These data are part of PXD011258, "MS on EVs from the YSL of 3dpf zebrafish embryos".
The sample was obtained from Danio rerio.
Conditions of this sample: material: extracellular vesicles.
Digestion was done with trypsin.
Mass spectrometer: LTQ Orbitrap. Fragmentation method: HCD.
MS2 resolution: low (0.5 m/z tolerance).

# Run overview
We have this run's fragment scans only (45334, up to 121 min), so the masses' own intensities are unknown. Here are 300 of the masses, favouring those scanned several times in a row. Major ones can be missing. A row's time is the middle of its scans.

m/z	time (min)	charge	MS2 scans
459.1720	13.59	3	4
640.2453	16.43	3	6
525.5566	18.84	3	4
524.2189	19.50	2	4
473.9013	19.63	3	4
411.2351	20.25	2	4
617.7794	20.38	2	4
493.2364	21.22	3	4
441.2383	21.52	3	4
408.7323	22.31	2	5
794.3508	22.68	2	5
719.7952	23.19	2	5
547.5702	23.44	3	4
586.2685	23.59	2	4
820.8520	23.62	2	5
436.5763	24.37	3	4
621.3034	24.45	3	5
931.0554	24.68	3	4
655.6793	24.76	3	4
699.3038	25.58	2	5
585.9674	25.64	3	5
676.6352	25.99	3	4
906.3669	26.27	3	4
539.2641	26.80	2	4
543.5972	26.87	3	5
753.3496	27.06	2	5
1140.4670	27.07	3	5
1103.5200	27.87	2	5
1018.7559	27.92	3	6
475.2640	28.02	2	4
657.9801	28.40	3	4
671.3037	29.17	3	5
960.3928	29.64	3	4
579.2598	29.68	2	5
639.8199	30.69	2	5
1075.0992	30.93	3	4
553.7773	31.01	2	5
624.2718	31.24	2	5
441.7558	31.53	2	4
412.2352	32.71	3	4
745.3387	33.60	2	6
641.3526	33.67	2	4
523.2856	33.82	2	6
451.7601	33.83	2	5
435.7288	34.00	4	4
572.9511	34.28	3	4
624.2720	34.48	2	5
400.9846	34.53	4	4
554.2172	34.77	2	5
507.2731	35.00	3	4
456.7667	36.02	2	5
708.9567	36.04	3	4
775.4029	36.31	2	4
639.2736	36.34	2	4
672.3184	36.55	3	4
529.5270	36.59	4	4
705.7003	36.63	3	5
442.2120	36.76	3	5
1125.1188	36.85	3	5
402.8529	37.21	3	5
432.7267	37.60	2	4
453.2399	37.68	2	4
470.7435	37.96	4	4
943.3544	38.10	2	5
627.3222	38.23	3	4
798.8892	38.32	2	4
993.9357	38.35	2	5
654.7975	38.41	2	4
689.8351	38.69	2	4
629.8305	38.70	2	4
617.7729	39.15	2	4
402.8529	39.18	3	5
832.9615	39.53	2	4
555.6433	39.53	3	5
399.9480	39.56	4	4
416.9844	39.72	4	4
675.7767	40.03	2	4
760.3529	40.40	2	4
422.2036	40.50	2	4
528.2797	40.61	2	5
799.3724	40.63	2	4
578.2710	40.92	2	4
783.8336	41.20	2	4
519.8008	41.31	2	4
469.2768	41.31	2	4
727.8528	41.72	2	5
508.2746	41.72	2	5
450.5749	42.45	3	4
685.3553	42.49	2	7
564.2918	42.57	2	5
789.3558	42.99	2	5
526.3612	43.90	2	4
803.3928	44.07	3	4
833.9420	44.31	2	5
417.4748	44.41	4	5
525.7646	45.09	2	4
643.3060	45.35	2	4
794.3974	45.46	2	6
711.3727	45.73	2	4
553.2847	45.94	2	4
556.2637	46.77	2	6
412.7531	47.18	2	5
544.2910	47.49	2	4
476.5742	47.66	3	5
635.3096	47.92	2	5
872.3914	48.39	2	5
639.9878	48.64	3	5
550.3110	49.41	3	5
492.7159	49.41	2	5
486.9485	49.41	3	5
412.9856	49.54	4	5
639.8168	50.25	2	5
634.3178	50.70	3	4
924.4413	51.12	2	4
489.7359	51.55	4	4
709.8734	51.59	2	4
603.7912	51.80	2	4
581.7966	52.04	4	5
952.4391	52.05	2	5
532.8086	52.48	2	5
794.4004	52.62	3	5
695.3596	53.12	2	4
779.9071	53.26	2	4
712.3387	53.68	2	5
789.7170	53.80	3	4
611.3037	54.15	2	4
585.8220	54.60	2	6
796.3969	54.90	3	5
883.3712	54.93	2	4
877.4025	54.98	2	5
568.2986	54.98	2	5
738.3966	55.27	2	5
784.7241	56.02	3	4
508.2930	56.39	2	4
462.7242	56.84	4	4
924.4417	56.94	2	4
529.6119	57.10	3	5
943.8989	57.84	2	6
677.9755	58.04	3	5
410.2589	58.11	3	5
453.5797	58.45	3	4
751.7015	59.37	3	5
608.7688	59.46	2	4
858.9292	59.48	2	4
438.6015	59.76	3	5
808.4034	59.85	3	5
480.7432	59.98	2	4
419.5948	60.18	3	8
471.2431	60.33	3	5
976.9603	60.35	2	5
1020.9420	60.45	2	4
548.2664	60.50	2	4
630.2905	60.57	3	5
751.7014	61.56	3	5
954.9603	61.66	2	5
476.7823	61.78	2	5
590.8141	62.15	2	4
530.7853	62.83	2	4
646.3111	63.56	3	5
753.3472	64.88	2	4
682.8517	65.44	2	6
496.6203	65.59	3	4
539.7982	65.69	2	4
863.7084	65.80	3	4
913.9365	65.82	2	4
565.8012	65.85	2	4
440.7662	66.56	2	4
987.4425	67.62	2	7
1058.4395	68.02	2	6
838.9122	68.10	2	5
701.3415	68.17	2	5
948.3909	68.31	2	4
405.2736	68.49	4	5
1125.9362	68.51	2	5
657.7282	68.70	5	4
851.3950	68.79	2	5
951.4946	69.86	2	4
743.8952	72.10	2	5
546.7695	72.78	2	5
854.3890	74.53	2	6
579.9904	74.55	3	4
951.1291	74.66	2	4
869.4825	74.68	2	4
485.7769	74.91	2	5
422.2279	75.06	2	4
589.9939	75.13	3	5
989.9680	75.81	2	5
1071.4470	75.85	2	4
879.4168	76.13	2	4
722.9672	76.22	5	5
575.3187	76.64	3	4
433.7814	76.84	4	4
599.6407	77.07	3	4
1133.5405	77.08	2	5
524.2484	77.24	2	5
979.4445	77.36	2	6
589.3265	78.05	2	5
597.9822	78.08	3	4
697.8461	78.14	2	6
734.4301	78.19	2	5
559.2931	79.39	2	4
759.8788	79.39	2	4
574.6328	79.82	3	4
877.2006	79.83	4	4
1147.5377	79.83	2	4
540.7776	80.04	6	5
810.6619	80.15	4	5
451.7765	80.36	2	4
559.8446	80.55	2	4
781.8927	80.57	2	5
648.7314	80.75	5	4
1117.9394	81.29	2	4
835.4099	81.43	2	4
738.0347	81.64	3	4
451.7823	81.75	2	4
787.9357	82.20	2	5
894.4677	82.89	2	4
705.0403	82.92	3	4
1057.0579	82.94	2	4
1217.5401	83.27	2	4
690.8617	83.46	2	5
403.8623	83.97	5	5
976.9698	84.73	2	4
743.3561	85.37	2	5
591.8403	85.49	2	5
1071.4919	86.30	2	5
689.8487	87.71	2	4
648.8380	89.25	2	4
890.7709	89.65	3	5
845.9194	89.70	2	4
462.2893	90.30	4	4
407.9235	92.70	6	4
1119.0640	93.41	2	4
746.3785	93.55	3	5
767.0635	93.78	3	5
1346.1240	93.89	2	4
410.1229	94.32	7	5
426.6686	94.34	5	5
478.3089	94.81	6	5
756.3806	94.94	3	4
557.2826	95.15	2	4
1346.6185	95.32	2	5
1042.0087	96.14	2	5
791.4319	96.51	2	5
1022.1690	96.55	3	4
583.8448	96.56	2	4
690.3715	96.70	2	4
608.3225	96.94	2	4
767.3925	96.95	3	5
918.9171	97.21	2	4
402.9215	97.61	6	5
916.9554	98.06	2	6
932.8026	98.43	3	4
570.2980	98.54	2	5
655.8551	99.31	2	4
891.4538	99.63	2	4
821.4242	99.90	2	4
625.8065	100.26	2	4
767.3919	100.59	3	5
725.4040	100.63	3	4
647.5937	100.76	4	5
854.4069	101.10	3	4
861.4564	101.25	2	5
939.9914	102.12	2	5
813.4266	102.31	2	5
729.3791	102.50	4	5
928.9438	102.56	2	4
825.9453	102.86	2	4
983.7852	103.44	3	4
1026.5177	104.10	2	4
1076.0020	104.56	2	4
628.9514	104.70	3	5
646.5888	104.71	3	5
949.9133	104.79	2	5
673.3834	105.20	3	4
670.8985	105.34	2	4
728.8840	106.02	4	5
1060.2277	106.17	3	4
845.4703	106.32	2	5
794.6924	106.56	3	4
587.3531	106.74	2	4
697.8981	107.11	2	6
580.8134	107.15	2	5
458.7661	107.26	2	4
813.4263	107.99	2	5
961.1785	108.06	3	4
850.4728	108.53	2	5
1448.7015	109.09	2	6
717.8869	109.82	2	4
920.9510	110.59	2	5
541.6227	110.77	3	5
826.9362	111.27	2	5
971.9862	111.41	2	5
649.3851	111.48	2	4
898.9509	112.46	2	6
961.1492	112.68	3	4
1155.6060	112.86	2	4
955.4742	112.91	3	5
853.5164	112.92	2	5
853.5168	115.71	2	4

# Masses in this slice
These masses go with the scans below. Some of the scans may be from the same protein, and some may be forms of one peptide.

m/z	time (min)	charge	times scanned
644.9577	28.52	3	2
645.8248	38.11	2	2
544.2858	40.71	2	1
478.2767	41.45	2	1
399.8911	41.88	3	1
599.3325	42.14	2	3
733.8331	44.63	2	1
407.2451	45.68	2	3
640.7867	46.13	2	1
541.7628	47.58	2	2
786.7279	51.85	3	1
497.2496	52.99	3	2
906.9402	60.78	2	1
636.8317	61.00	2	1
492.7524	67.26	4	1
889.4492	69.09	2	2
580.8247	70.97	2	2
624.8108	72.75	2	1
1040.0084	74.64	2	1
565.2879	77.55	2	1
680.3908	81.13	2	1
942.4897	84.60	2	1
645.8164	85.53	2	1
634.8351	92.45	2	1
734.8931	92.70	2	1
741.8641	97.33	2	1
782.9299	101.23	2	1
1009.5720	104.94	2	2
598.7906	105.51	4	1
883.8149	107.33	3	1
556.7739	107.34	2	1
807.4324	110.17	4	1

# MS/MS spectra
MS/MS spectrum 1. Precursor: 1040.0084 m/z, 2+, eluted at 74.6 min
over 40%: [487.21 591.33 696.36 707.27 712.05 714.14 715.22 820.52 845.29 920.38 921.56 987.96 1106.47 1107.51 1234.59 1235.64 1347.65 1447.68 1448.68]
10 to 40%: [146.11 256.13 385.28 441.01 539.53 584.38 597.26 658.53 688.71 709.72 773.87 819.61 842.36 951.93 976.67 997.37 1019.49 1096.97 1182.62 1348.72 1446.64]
Fragment ions:
b(3)-H2O: 256.13
y(5): 591.33
b(8): 845.29
y(8): 920.38
y(8) M+1: 921.56
y(9): 1019.49
y(10): 1106.47
y(11): 1234.59
y(12): 1347.65
y(12) M+1: 1348.72
y(13): 1446.64
Matches:
  TATETEVLQSVTEVNENSK [0.90]

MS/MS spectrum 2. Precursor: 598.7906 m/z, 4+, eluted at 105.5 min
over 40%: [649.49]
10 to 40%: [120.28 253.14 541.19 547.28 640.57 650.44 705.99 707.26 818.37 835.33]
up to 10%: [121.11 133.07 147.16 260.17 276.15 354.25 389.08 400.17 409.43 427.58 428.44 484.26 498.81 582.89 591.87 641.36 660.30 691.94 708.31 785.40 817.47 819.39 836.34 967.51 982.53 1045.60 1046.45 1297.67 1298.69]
Fragment ions:
y(1): 147.16
b(2): 253.14
y(2): 260.17
y(6)(2+): 354.25
b(3): 400.17
b(8)(2+): 484.26
b(9)(2+): 541.19
y(5): 547.28
b(10)-H2O(2+): 582.89
b(10)(2+): 591.87
b(11)-H2O(2+): 640.57
b(11)(2+): 649.49
b(5): 660.30
b(12)(2+): 705.99
y(6): 707.26
y(6) M+1: 708.31
y(7)-H2O: 817.47
y(7)-NH3: 818.37
y(7)-NH3 M+1: 819.39
y(7): 835.33
b(8): 967.51
y(8): 982.53
b(11): 1297.67
Matches:
  DHFLFHGINTDLFQC(+57.02)GTELK [0.99]

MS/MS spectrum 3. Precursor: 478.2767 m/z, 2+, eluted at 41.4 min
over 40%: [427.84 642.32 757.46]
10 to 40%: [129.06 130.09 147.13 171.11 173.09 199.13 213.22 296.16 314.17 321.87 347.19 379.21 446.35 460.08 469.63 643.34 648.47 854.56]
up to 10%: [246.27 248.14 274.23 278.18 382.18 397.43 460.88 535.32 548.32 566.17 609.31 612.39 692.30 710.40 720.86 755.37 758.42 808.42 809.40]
Fragment ions:
y(1)-H2O: 129.06
y(1): 147.13
a(2): 171.11
b(2): 199.13
y(2): 246.27
b(3)-H2O: 296.16
b(3): 314.17
y(6)(2+): 321.87
y(3): 347.19
y(7)(2+): 379.21
y(8)(2+): 427.84
y(4): 446.35
b(6): 609.31
y(6): 642.32
y(6) M+1: 643.34
b(7)-H2O: 692.30
b(7): 710.40
y(7): 757.46
y(7) M+1: 758.42
y(8): 854.56
Matches:
  TPDPVVTVK [0.99]

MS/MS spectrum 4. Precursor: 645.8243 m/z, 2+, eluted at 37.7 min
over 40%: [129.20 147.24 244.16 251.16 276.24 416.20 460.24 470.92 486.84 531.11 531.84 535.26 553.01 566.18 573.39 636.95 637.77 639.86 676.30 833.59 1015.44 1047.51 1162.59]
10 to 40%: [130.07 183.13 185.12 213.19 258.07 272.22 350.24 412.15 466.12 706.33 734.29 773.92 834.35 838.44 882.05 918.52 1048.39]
Fragment ions:
y(1)-H2O: 129.20
y(1): 147.24
b(2): 244.16
y(2): 276.24
y(4): 460.24
precursor-H2O(2+): 636.95
y(6): 676.30
y(8): 918.52
b(9): 1015.44
y(9): 1047.51
y(9) M+1: 1048.39
y(10): 1162.59
Matches:
  KDEELSEALEK [0.99]

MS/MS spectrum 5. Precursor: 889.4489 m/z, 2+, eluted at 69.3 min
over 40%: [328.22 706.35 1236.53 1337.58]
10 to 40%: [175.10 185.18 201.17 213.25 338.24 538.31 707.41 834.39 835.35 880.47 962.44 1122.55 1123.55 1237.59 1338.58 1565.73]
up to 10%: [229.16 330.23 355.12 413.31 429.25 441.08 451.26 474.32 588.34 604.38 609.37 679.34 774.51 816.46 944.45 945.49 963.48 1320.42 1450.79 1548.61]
Fragment ions:
y(1): 175.10
a(2): 185.18
b(2): 213.25
b(3): 328.22
y(2): 338.24
a(4): 413.31
y(3): 451.26
y(4): 538.31
y(5): 609.37
y(6): 706.35
y(6) M+1: 707.41
y(13)-H2O(2+): 774.51
y(7): 834.39
y(7) M+1: 835.35
precursor-H2O(2+): 880.47
y(8)-NH3: 945.49
y(8): 962.44
y(8) M+1: 963.48
y(9): 1122.55
y(9) M+1: 1123.55
y(10): 1236.53
y(10) M+1: 1237.59
y(11): 1337.58
y(11) M+1: 1338.58
y(12): 1450.79
y(13)-NH3: 1548.61
y(13): 1565.73
Matches:
  IVDITNC(+57.02)QQPASLYR [0.99]

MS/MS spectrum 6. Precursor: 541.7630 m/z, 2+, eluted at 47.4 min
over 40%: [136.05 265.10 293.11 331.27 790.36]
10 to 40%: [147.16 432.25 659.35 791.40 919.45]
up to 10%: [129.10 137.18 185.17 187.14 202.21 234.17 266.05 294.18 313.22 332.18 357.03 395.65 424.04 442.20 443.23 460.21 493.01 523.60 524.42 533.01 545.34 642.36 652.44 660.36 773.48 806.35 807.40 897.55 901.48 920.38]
Fragment ions:
y(1)-H2O: 129.10
y(1): 147.16
y(2): 234.17
a(2): 265.10
b(2): 293.11
y(3)-H2O: 313.22
y(3): 331.27
y(7)(2+): 395.65
b(3): 424.04
y(4): 432.25
y(8)(2+): 460.21
precursor-H2O(2+): 533.01
y(5): 545.34
y(6)-NH3: 642.36
y(6): 659.35
y(6) M+1: 660.36
y(7)-NH3: 773.48
y(7): 790.36
y(7) M+1: 791.40
y(8)-H2O: 901.48
y(8): 919.45
y(8) M+1: 920.38
Matches:
  YEMNLTPSK [0.99]

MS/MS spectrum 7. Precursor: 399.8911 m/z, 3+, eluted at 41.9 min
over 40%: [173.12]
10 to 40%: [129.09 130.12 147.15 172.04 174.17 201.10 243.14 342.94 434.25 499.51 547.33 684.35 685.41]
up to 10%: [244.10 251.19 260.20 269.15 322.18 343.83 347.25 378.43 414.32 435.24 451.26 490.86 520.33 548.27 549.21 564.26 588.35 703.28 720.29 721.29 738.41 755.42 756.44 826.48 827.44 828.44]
Fragment ions:
y(1)-H2O: 129.09
y(1)-NH3: 130.12
y(1): 147.15
a(2): 173.12
b(2): 201.10
y(2)-NH3: 243.14
y(2): 260.20
y(6)(2+): 342.94
y(3): 347.25
y(7)(2+): 378.43
y(4): 434.25
y(10)(2+): 499.51
y(5): 547.33
y(6): 684.35
y(7)-NH3: 738.41
y(7): 755.42
y(8): 826.48
Matches:
  SLGNAAHLSSIK [0.99]

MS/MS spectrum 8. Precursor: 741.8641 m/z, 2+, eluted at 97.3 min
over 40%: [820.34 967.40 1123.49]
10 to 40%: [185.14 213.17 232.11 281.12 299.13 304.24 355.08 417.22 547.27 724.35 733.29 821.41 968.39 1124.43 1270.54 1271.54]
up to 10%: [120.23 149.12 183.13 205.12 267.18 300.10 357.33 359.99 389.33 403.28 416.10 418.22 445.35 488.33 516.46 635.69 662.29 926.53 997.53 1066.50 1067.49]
Fragment ions:
imm(F): 120.23
a(2): 185.14
b(2): 213.17
y(2): 232.11
a(4): 389.33
b(4): 417.22
y(4): 418.22
a(5): 488.33
b(5): 516.46
y(5): 547.27
y(12)(2+): 635.69
y(6): 662.29
y(7): 733.29
y(8): 820.34
y(9): 967.40
y(9) M+1: 968.39
y(10): 1066.50
y(10) M+1: 1067.49
y(11): 1123.49
y(11) M+1: 1124.43
y(12): 1270.54
y(12) M+1: 1271.54
Matches:
  VLFGVFSADEADGR [0.99]

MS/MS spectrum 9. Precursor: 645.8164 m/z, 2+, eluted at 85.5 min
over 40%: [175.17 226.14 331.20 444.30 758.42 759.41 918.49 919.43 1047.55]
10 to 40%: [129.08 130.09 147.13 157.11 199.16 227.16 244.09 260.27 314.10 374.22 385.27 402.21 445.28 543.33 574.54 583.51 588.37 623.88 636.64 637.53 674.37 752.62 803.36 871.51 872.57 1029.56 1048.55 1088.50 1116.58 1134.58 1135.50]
Fragment ions:
a(1) or y(1)-H2O: 129.08
y(1)-NH3: 130.09
y(1): 147.13
b(1): 157.11
b(2)-H2O: 226.14
b(2): 244.09
y(2): 260.27
y(3)-NH3: 314.10
y(3): 331.20
y(7)(2+): 402.21
y(4): 444.30
y(4) M+1: 445.28
y(5): 543.33
precursor-H2O(2+): 636.64
y(6): 674.37
y(7): 803.36
y(8): 918.49
y(8) M+1: 919.43
y(9)-H2O: 1029.56
y(9): 1047.55
y(9) M+1: 1048.55
y(10)-H2O: 1116.58
y(10): 1134.58
y(10) M+1: 1135.50
Matches:
  (+42.01)-NSEDEMVLALK [0.80]

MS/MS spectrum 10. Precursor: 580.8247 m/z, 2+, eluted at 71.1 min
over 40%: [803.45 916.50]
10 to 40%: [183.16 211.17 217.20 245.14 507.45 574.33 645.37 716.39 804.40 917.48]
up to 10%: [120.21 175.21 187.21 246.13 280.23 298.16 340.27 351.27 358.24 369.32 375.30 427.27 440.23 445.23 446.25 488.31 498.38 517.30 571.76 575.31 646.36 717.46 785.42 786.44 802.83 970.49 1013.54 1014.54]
Fragment ions: none
Matches: no peptide assigned

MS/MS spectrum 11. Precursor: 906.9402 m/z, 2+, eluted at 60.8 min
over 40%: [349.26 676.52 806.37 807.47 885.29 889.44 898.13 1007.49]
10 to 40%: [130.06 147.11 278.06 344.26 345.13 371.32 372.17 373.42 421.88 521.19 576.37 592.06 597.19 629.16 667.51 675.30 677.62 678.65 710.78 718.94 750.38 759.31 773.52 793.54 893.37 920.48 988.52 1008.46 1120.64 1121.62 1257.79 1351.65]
Fragment ions:
y(1)-NH3: 130.06
y(1): 147.11
y(2): 278.06
y(3): 349.26
y(5): 576.37
b(6)-H2O: 675.30
b(12)(2+): 676.52
y(13)(2+): 750.38
b(7): 806.37
y(7): 807.47
b(8): 893.37
precursor-H2O(2+): 898.13
y(8): 920.48
b(9)-H2O: 988.52
y(9): 1007.49
y(9) M+1: 1008.46
y(10): 1120.64
y(10) M+1: 1121.62
y(11): 1257.79
b(12): 1351.65
Matches:
  TPDNQHLSIAC(+57.02)NIAMK [0.99]

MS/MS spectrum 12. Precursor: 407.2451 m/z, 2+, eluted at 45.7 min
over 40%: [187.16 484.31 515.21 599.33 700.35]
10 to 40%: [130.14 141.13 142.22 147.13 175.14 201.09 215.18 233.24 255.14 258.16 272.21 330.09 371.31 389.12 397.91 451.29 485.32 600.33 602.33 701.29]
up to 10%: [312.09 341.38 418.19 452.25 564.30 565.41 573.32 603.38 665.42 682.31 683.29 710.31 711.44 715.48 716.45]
Fragment ions:
y(1): 175.14
a(2): 187.16
b(2): 215.18
y(2)-NH3: 255.14
y(2): 272.21
b(3)-H2O: 312.09
b(3): 330.09
y(3): 371.31
y(4): 484.31
y(4) M+1: 485.32
y(5): 599.33
y(5) M+1: 600.33
y(6)-H2O: 682.31
y(6)-NH3: 683.29
y(6): 700.35
y(6) M+1: 701.29
Matches:
  ITDIVPR [0.98]

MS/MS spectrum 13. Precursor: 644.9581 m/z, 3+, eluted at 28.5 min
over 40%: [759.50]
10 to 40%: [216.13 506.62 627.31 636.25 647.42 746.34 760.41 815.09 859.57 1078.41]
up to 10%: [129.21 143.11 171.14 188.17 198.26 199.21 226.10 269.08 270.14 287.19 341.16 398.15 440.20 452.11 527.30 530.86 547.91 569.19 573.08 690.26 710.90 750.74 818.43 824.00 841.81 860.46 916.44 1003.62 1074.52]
Fragment ions:
a(2): 188.17
b(2): 216.13
b(3)-H2O: 269.08
b(3)-NH3: 270.14
b(3): 287.19
b(4)-H2O: 398.15
y(12)(3+): 506.62
y(8)-H2O(2+): 530.86
y(5): 690.26
y(11)(2+): 710.90
y(12)(2+): 759.50
y(13)-H2O(2+): 815.09
y(6): 818.43
y(13)(2+): 824.00
y(14)(2+): 859.57
y(8): 1078.41
Matches:
  NTAEPQDVEMKEEEQR [0.90]

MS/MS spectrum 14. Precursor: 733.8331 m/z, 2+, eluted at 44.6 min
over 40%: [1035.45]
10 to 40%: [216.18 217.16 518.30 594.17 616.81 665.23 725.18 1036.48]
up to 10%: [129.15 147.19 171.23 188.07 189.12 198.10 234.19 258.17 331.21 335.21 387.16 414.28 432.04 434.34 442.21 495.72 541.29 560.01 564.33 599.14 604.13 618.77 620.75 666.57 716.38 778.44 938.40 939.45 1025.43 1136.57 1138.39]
Fragment ions:
y(1)-H2O: 129.15
y(1): 147.19
a(2): 189.12
y(2)-H2O: 216.18
b(2): 217.16
y(2): 234.19
b(3): 331.21
y(3): 335.21
b(4)-H2O: 414.28
b(4): 432.04
y(4): 434.34
y(9)(2+): 518.30
y(5): 594.17
y(11)-H2O(2+): 616.81
y(6): 665.23
y(7): 778.44
y(8): 938.40
y(8) M+1: 939.45
y(9): 1035.45
y(9) M+1: 1036.48
y(10): 1136.57
Matches:
  SENTPC(+57.02)IAC(+57.02)VTSK [0.99]

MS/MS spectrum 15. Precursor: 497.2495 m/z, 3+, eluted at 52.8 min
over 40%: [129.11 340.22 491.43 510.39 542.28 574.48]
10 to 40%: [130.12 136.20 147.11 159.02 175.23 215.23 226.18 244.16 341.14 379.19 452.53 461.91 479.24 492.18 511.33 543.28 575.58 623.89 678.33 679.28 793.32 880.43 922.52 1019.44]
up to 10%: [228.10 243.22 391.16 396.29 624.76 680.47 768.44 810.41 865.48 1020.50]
Fragment ions:
imm(Y): 136.20
imm(W): 159.02
y(1): 175.23
b(2): 244.16
y(5)(2+): 340.22
y(3): 379.19
y(7)(2+): 461.91
precursor-H2O(3+): 491.43
y(8)(2+): 510.39
y(4): 542.28
y(4) M+1: 543.28
y(9)(2+): 574.48
y(10)(2+): 623.89
y(5): 679.28
y(5) M+1: 680.47
y(6): 865.48
y(7): 922.52
y(8): 1019.44
y(8) M+1: 1020.50
Matches:
  ENVKPGWHYFGR [0.99]

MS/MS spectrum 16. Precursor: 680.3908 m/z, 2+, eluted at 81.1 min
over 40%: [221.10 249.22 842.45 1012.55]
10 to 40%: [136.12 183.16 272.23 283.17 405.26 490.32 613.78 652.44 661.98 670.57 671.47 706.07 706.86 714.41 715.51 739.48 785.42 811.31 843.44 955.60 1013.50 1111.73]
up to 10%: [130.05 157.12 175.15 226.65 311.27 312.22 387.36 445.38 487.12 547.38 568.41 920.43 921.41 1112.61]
Fragment ions:
y(1)-H2O: 157.12
y(1): 175.15
a(2): 221.10
b(2): 249.22
b(4)-H2O: 387.36
b(4): 405.26
a(5): 490.32
a(6): 547.38
precursor-H2O(2+): 671.47
y(7): 714.41
y(7) M+1: 715.51
y(8): 785.42
y(9): 842.45
y(9) M+1: 843.44
y(10): 955.60
y(11): 1012.55
y(11) M+1: 1013.50
y(12): 1111.73
y(12) M+1: 1112.61
Matches:
  TFVGIGAGNVAVVR [0.99]

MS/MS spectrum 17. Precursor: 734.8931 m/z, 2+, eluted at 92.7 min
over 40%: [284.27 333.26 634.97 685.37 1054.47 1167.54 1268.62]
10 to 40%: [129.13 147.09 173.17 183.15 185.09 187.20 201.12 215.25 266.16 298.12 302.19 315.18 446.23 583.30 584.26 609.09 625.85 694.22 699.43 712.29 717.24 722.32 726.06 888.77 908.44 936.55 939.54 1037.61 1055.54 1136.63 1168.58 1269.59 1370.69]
Fragment ions:
y(1)-H2O: 129.13
y(1): 147.09
a(2): 173.17
b(2)-H2O: 183.15
b(2): 201.12
b(3)-H2O: 284.27
b(3): 302.19
y(2)-H2O: 315.18
y(2): 333.26
y(3): 446.23
y(4): 583.30
y(10)-H2O(2+): 625.85
y(10)(2+): 634.97
y(11)(2+): 685.37
y(5): 712.29
precursor-H2O(2+): 726.06
y(7): 939.54
y(8): 1054.47
y(8) M+1: 1055.54
b(10): 1136.63
y(9): 1167.54
y(9) M+1: 1168.58
y(10): 1268.62
y(10) M+1: 1269.59
Matches:
  VTTLDNLEHLWK [0.99]

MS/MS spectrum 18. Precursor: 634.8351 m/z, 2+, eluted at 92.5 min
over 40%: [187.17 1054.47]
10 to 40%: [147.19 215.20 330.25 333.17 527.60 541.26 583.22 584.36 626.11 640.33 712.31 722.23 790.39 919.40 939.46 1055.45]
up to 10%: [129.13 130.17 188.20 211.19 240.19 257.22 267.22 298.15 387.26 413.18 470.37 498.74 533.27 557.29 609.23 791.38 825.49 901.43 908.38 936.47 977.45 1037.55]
Against scan 17, the neutral mass is about 200.12 Da lighter. Recurring here: scan 17's y(1), y(2), y(4), y(5), y(7) and y(8). Moved by the same mass: that scan's b(10) to 936.47 (b(8) here).
Fragment ions:
y(1)-H2O: 129.13
y(1)-NH3: 130.17
y(1): 147.19
a(2): 187.17
b(2): 215.20
b(3): 330.25
y(2): 333.17
y(6)(2+): 413.18
y(7)(2+): 470.37
b(5): 557.29
y(4): 583.22
y(9)(2+): 584.36
precursor-H2O(2+): 626.11
y(5): 712.31
y(6): 825.49
a(8): 908.38
b(8)-NH3: 919.40
b(8): 936.47
y(7): 939.46
y(8)-NH3: 1037.55
y(8): 1054.47
y(8) M+1: 1055.45
Matches:
  TLDNLEHLWK [0.99]

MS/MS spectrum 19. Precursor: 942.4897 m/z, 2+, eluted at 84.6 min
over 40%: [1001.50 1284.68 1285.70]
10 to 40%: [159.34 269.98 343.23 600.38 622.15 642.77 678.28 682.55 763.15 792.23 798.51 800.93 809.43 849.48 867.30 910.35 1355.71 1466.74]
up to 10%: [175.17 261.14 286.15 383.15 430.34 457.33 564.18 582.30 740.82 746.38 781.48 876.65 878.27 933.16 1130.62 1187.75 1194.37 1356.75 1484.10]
Fragment ions:
y(1): 175.17
b(4)-H2O: 383.15
b(6)-H2O: 582.30
b(6): 600.38
y(12)(2+): 642.77
y(6): 678.28
y(16)(2+): 849.48
y(9): 1001.50
y(10): 1130.62
y(11): 1187.75
y(12): 1284.68
y(12) M+1: 1285.70
y(13): 1355.71
y(13) M+1: 1356.75
y(14)-NH3: 1466.74
Matches:
  SVTIQAPGEPLLDAESTR [0.99]

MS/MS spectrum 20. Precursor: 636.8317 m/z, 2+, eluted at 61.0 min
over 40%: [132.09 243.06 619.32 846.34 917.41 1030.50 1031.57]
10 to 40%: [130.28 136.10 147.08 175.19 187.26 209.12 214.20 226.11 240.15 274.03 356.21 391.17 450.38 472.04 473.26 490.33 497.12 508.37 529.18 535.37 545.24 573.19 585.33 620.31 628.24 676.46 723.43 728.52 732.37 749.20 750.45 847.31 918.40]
Fragment ions:
y(1): 175.19
b(2)-NH3: 226.11
b(2): 243.06
y(2): 274.03
b(3): 356.21
y(4)-NH3: 473.26
y(4): 490.33
y(5): 619.32
y(5) M+1: 620.31
y(6): 732.37
y(7): 846.34
y(7) M+1: 847.31
y(8): 917.41
y(8) M+1: 918.40
y(9): 1030.50
y(9) M+1: 1031.57
Matches:
  NQLANLEESVR [0.99]

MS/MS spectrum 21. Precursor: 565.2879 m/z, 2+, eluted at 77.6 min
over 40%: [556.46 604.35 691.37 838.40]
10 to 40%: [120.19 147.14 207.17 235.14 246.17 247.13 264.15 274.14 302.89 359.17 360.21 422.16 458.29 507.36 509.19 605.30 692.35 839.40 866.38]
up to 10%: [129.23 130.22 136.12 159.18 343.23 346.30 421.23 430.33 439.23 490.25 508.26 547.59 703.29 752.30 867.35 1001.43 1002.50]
Fragment ions:
imm(F): 120.19
imm(Y): 136.12
y(1): 147.14
y(2): 246.17
a(2): 264.15
b(2)-H2O: 274.14
y(5)(2+): 302.89
y(3)-NH3: 343.23
y(6)(2+): 346.30
y(3): 360.21
b(3)-H2O: 421.23
b(3)-NH3: 422.16
b(3): 439.23
y(4)-NH3: 490.25
y(4): 507.36
b(4)-NH3: 509.19
precursor-H2O(2+): 556.46
y(5): 604.35
y(6): 691.37
y(6) M+1: 692.35
b(6)-H2O: 752.30
y(7): 838.40
y(7) M+1: 839.40
b(7)-H2O: 866.38
y(8): 1001.43
y(8) M+1: 1002.50
Matches:
  QYFSPFNVK [0.99]

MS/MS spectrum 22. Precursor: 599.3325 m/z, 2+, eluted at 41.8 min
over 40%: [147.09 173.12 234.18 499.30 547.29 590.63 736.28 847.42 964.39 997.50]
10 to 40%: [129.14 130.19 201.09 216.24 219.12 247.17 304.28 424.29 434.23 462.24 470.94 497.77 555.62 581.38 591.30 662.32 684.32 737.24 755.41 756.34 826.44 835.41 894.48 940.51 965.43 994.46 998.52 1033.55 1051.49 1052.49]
Same neutral mass as scan 7, in a different charge state and at about the same time. Shared peaks include scan 7's b(2), y(1), y(4), y(5), y(6), y(7), y(8) and y(10)(2+).
Fragment ions:
y(1)-H2O: 129.14
y(1): 147.09
a(2): 173.12
b(2): 201.09
y(4): 434.23
y(9)(2+): 470.94
y(10)(2+): 499.30
y(5): 547.29
precursor-H2O(2+): 590.63
precursor-NH3(2+): 591.30
y(6): 684.32
y(7): 755.41
y(7) M+1: 756.34
y(8): 826.44
y(9): 940.51
y(10): 997.50
y(10) M+1: 998.52
b(11)-H2O: 1033.55
b(11): 1051.49
b(11) M+1: 1052.49
Matches:
  SLGNAAHLSSIK [0.85]
  SLGNAAHLSISK [0.10]
These differ by one swap of neighbours.

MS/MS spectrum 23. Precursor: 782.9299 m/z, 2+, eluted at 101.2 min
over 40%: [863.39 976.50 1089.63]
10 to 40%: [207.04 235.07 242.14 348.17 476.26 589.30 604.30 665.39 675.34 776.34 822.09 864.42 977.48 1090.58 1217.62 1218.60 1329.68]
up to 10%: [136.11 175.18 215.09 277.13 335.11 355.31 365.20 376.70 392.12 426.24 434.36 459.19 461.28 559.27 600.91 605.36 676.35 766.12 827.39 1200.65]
Fragment ions:
y(1): 175.18
a(2): 207.04
b(2): 235.07
y(2): 335.11
b(3): 348.17
y(3): 434.36
b(4)-NH3: 459.19
b(4): 476.26
b(5): 589.30
y(5): 604.30
y(5) M+1: 605.36
y(6): 675.34
y(6) M+1: 676.35
y(7): 776.34
y(8): 863.39
y(8) M+1: 864.42
y(9): 976.50
y(9) M+1: 977.48
y(10): 1089.63
y(10) M+1: 1090.58
y(11)-NH3: 1200.65
y(11): 1217.62
y(11) M+1: 1218.60
Matches:
  YAIQLISTAGLVC(+57.02)R [0.99]

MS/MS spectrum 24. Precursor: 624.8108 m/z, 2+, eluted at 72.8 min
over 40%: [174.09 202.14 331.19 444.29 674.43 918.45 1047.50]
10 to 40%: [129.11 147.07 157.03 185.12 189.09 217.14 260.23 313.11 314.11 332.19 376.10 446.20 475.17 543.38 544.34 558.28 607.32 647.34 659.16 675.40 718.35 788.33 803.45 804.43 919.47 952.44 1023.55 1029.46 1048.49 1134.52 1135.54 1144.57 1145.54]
Fragment ions:
y(1)-H2O: 129.11
y(1): 147.07
a(2): 174.09
b(2)-NH3: 185.12
b(2): 202.14
y(2): 260.23
b(3)-H2O: 313.11
y(3): 331.19
y(4): 444.29
b(4): 446.20
y(5): 543.38
y(6): 674.43
y(6) M+1: 675.40
b(7)-NH3: 788.33
y(7): 803.45
y(7) M+1: 804.43
y(8): 918.45
y(8) M+1: 919.47
y(9)-H2O: 1029.46
y(9): 1047.50
y(9) M+1: 1048.49
y(10): 1134.52
y(10) M+1: 1135.54
Matches:
  NSEDEMVLALK [0.99]

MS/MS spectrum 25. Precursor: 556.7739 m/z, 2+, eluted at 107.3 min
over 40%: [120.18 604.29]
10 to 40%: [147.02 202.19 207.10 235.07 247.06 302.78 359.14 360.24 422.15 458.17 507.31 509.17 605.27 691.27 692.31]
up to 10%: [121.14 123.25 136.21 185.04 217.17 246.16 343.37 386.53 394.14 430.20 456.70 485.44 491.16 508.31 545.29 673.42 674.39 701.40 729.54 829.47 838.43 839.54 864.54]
Relative to scan 21, this peptide measures about 17.03 Da lighter. The peaks in common include scan 21's y(1), y(2), y(3), y(4), y(5), y(5)(2+), y(6) and y(7). Shifted by that mass: scan 21's b(3) to 422.15.
Fragment ions:
imm(F): 120.18
imm(Y): 136.21
y(1): 147.02
y(2): 246.16
a(2): 247.06
y(5)(2+): 302.78
y(3): 360.24
a(3): 394.14
b(3): 422.15
b(4)-H2O: 491.16
y(4): 507.31
y(4) M+1: 508.31
b(4): 509.17
y(5): 604.29
y(5) M+1: 605.27
y(6)-H2O: 673.42
y(6): 691.27
y(6) M+1: 692.31
y(7): 838.43
y(7) M+1: 839.54
Matches:
  (-17.03)-QYFSPFNVK [0.99]

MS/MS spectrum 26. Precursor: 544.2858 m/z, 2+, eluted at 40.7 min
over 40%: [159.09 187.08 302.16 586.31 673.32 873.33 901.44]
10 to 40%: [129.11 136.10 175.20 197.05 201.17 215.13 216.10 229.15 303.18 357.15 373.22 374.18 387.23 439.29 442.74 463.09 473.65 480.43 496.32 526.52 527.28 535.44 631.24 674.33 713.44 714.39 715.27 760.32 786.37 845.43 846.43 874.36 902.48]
Fragment ions:
y(1)-H2O: 129.11
a(2): 159.09
b(2): 187.08
b(3): 302.16
y(3)-NH3: 373.22
a(4): 387.23
precursor-H2O(2+): 535.44
y(5): 586.31
y(6): 673.32
y(6) M+1: 674.33
y(7): 786.37
y(8): 901.44
y(8) M+1: 902.48
Matches:
  SVDISPVQDK [0.85]

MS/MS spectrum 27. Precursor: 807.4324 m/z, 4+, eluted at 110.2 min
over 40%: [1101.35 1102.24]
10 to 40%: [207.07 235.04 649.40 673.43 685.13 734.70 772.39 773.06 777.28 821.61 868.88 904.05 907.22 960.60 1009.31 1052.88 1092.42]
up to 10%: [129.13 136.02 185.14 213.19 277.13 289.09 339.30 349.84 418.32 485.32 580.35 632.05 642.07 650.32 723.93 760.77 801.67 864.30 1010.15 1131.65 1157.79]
Fragment ions:
imm(Y): 136.02
a(2): 207.07
b(2): 235.04
y(5): 649.40
y(5) M+1: 650.32
y(18)(3+): 673.43
y(20)(3+): 734.70
y(21)(3+): 772.39
y(6): 777.28
y(23)(3+): 864.30
y(15)(2+): 868.88
y(16)(2+): 904.05
y(17)(2+): 960.60
y(18)(2+): 1009.31
y(19)(2+): 1052.88
y(20)(2+): 1101.35
y(10): 1131.65
y(21)(2+): 1157.79
Matches:
  AYIC(+57.02)GAEFLPSPLASKPEYALAVKPIYTR isolated at M+1 [0.99]

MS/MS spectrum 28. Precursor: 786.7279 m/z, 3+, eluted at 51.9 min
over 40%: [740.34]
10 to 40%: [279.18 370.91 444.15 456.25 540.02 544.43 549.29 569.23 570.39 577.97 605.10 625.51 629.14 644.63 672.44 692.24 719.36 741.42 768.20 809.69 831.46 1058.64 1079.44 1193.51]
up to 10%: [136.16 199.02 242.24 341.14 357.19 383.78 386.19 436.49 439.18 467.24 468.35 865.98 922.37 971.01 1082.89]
Fragment ions:
y(7)(2+): 370.91
y(3): 386.19
b(4)-NH3: 439.18
b(4): 456.25
y(5): 544.43
b(5): 569.23
y(7): 740.34
y(7) M+1: 741.42
b(14)(2+): 809.69
y(15)(2+): 831.46
y(11): 1193.51
Matches:
  NPDEIQPNKEPENIPVGTNPR [0.90]

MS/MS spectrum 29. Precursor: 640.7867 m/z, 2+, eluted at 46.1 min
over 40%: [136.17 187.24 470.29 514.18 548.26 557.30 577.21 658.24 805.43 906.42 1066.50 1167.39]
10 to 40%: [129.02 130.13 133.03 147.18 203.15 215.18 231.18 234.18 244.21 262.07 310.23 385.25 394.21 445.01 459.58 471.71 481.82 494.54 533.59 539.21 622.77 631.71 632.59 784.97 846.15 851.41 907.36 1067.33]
Fragment ions:
imm(Y): 136.17
y(1): 147.18
a(2): 187.24
b(2): 215.18
y(2): 310.23
y(6)-H2O(2+): 394.21
y(3): 470.29
y(4)-H2O: 539.21
y(4): 557.30
precursor-H2O(2+): 631.71
y(5): 658.24
y(6): 805.43
y(7): 906.42
y(7) M+1: 907.36
y(8): 1066.50
y(8) M+1: 1067.33
y(9): 1167.39
Matches:
  ITC(+57.02)TFTSC(+57.02)YK [0.99]

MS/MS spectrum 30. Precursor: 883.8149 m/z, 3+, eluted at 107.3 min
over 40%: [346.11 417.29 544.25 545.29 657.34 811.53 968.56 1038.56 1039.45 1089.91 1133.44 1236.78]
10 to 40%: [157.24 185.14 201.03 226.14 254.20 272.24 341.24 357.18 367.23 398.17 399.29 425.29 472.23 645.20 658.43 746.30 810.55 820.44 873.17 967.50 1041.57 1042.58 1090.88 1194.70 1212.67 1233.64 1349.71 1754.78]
Fragment ions:
a(2): 157.24
b(2): 185.14
b(3)-H2O: 254.20
b(3): 272.24
y(3): 346.11
a(4): 357.18
b(4)-H2O: 367.23
b(5): 472.23
y(5): 544.25
y(6): 657.34
y(6) M+1: 658.43
y(7): 820.44
y(8): 967.50
y(9): 1038.56
y(9) M+1: 1039.45
y(20)(2+): 1089.91
y(21)(2+): 1133.44
y(11): 1194.70
y(23)(2+): 1233.64
Matches:
  ALSLSPQAKPLGYEGVAFYLPTAQK [0.90]

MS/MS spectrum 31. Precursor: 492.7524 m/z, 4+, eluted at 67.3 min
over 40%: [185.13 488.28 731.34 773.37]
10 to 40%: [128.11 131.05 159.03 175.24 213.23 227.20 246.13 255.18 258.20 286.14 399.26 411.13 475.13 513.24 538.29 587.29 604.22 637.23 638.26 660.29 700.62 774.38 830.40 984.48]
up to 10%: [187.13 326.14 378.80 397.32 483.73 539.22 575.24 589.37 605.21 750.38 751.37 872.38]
Fragment ions:
a(2): 131.05
y(1): 175.24
y(2) or b(3): 246.13
b(8)-H2O(2+) or y(8)-H2O(2+): 483.73
precursor-H2O(4+): 488.28
y(12)(3+): 513.24
y(4): 538.29
y(4) M+1: 539.22
y(14)(3+): 604.22
y(5): 637.23
y(11)(2+): 700.62
y(6): 750.38
y(8) or b(8): 984.48
Matches:
  GTSWHWTKPHLVYEAR [0.99]

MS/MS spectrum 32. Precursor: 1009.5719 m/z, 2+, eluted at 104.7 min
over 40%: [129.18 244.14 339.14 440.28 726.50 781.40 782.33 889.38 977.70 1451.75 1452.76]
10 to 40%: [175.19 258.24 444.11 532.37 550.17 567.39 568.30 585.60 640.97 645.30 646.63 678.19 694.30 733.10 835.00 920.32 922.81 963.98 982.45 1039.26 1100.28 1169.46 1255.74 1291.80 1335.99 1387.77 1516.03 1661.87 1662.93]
Fragment ions:
y(1)-H2O: 129.18
y(2): 244.14
b(3)-H2O: 339.14
y(4): 440.28
b(5)-NH3: 550.17
b(5): 567.39
y(12)(2+): 678.19
y(13)(2+): 726.50
y(11): 1255.74
y(13): 1451.75
y(13) M+1: 1452.76
y(15): 1661.87
y(15) M+1: 1662.93
Matches:
  DLKPIPVVM(+15.99)LNLNDPVPK [0.90]

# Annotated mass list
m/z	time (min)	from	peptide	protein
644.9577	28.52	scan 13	NTAEPQDVEMKEEEQR	psmd3
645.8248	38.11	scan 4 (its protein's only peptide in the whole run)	KDEELSEALEK	tsg101a (rests on one peptide)
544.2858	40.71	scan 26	SVDISPVQDK	-
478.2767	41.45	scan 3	TPDPVVTVK	vtg3
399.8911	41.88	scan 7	SLGNAAHLSSIK	vtg3
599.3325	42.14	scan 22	SLGNAAHLSSIK	vtg3
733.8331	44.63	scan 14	SENTPC(+57.02)IAC(+57.02)VTSK	plxnb2a.1
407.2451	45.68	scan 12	ITDIVPR	plxnb2a.1
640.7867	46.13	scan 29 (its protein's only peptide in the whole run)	ITC(+57.02)TFTSC(+57.02)YK	scn2b (rests on one peptide)
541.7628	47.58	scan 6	YEMNLTPSK	vtg3
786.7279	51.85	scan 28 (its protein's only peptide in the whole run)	NPDEIQPNKEPENIPVGTNPR	serpinc1 (rests on one peptide)
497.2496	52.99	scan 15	ENVKPGWHYFGR	hhatla
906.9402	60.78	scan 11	TPDNQHLSIAC(+57.02)NIAMK	vtg3
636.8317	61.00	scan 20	NQLANLEESVR	plxnb2a.1
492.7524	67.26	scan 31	GTSWHWTKPHLVYEAR	vtg3
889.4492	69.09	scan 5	IVDITNC(+57.02)QQPASLYR	vtg3
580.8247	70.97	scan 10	no label	-
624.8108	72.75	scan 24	NSEDEMVLALK	vtg3
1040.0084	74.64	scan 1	TATETEVLQSVTEVNENSK	mthfd1b
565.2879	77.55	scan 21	QYFSPFNVK	vtg3
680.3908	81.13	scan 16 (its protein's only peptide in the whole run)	TFVGIGAGNVAVVR	mfsd8 (rests on one peptide)
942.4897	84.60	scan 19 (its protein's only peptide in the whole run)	SVTIQAPGEPLLDAESTR	vangl2 (rests on one peptide)
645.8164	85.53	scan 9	(+42.01)-NSEDEMVLALK (uncertain)	vtg3, if the peptide is right
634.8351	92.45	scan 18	TLDNLEHLWK	vtg3
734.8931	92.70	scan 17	VTTLDNLEHLWK	vtg3
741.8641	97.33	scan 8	VLFGVFSADEADGR	plxnb2a.1
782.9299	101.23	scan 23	YAIQLISTAGLVC(+57.02)R	ruvbl2
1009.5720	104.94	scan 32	DLKPIPVVM(+15.99)LNLNDPVPK	vtg3
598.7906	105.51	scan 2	DHFLFHGINTDLFQC(+57.02)GTELK	vtg3
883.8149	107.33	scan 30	ALSLSPQAKPLGYEGVAFYLPTAQK	vtg3
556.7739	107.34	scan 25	(-17.03)-QYFSPFNVK	vtg3
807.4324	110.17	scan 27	AYIC(+57.02)GAEFLPSPLASKPEYALAVKPIYTR isolated at M+1	plxnb2a.1

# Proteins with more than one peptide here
- Scans 2, 3, 5, 6, 7, 11, 17, 18, 21, 22, 24, 25, 30, 31 and 32: 13 peptides of Vitellogenin 3, phosvitinless isoform X1 (vtg3, A0AC58GPD5). These scans cover residues 194-208, 254-262, 304-321, 354-365, 484-506, 611-626, 786-801, 861-880, 902-910 and 1079-1112 of its 1265 residues. Scan 9 may belong here too.
- Scans 8, 12, 14, 20 and 27: 5 peptides of Plexin B2 (plxnb2a.1, C5H5I1). These scans cover residues 309-322, 381-409, 645-657, 833-839 and 1263-1273 of its 1864 residues.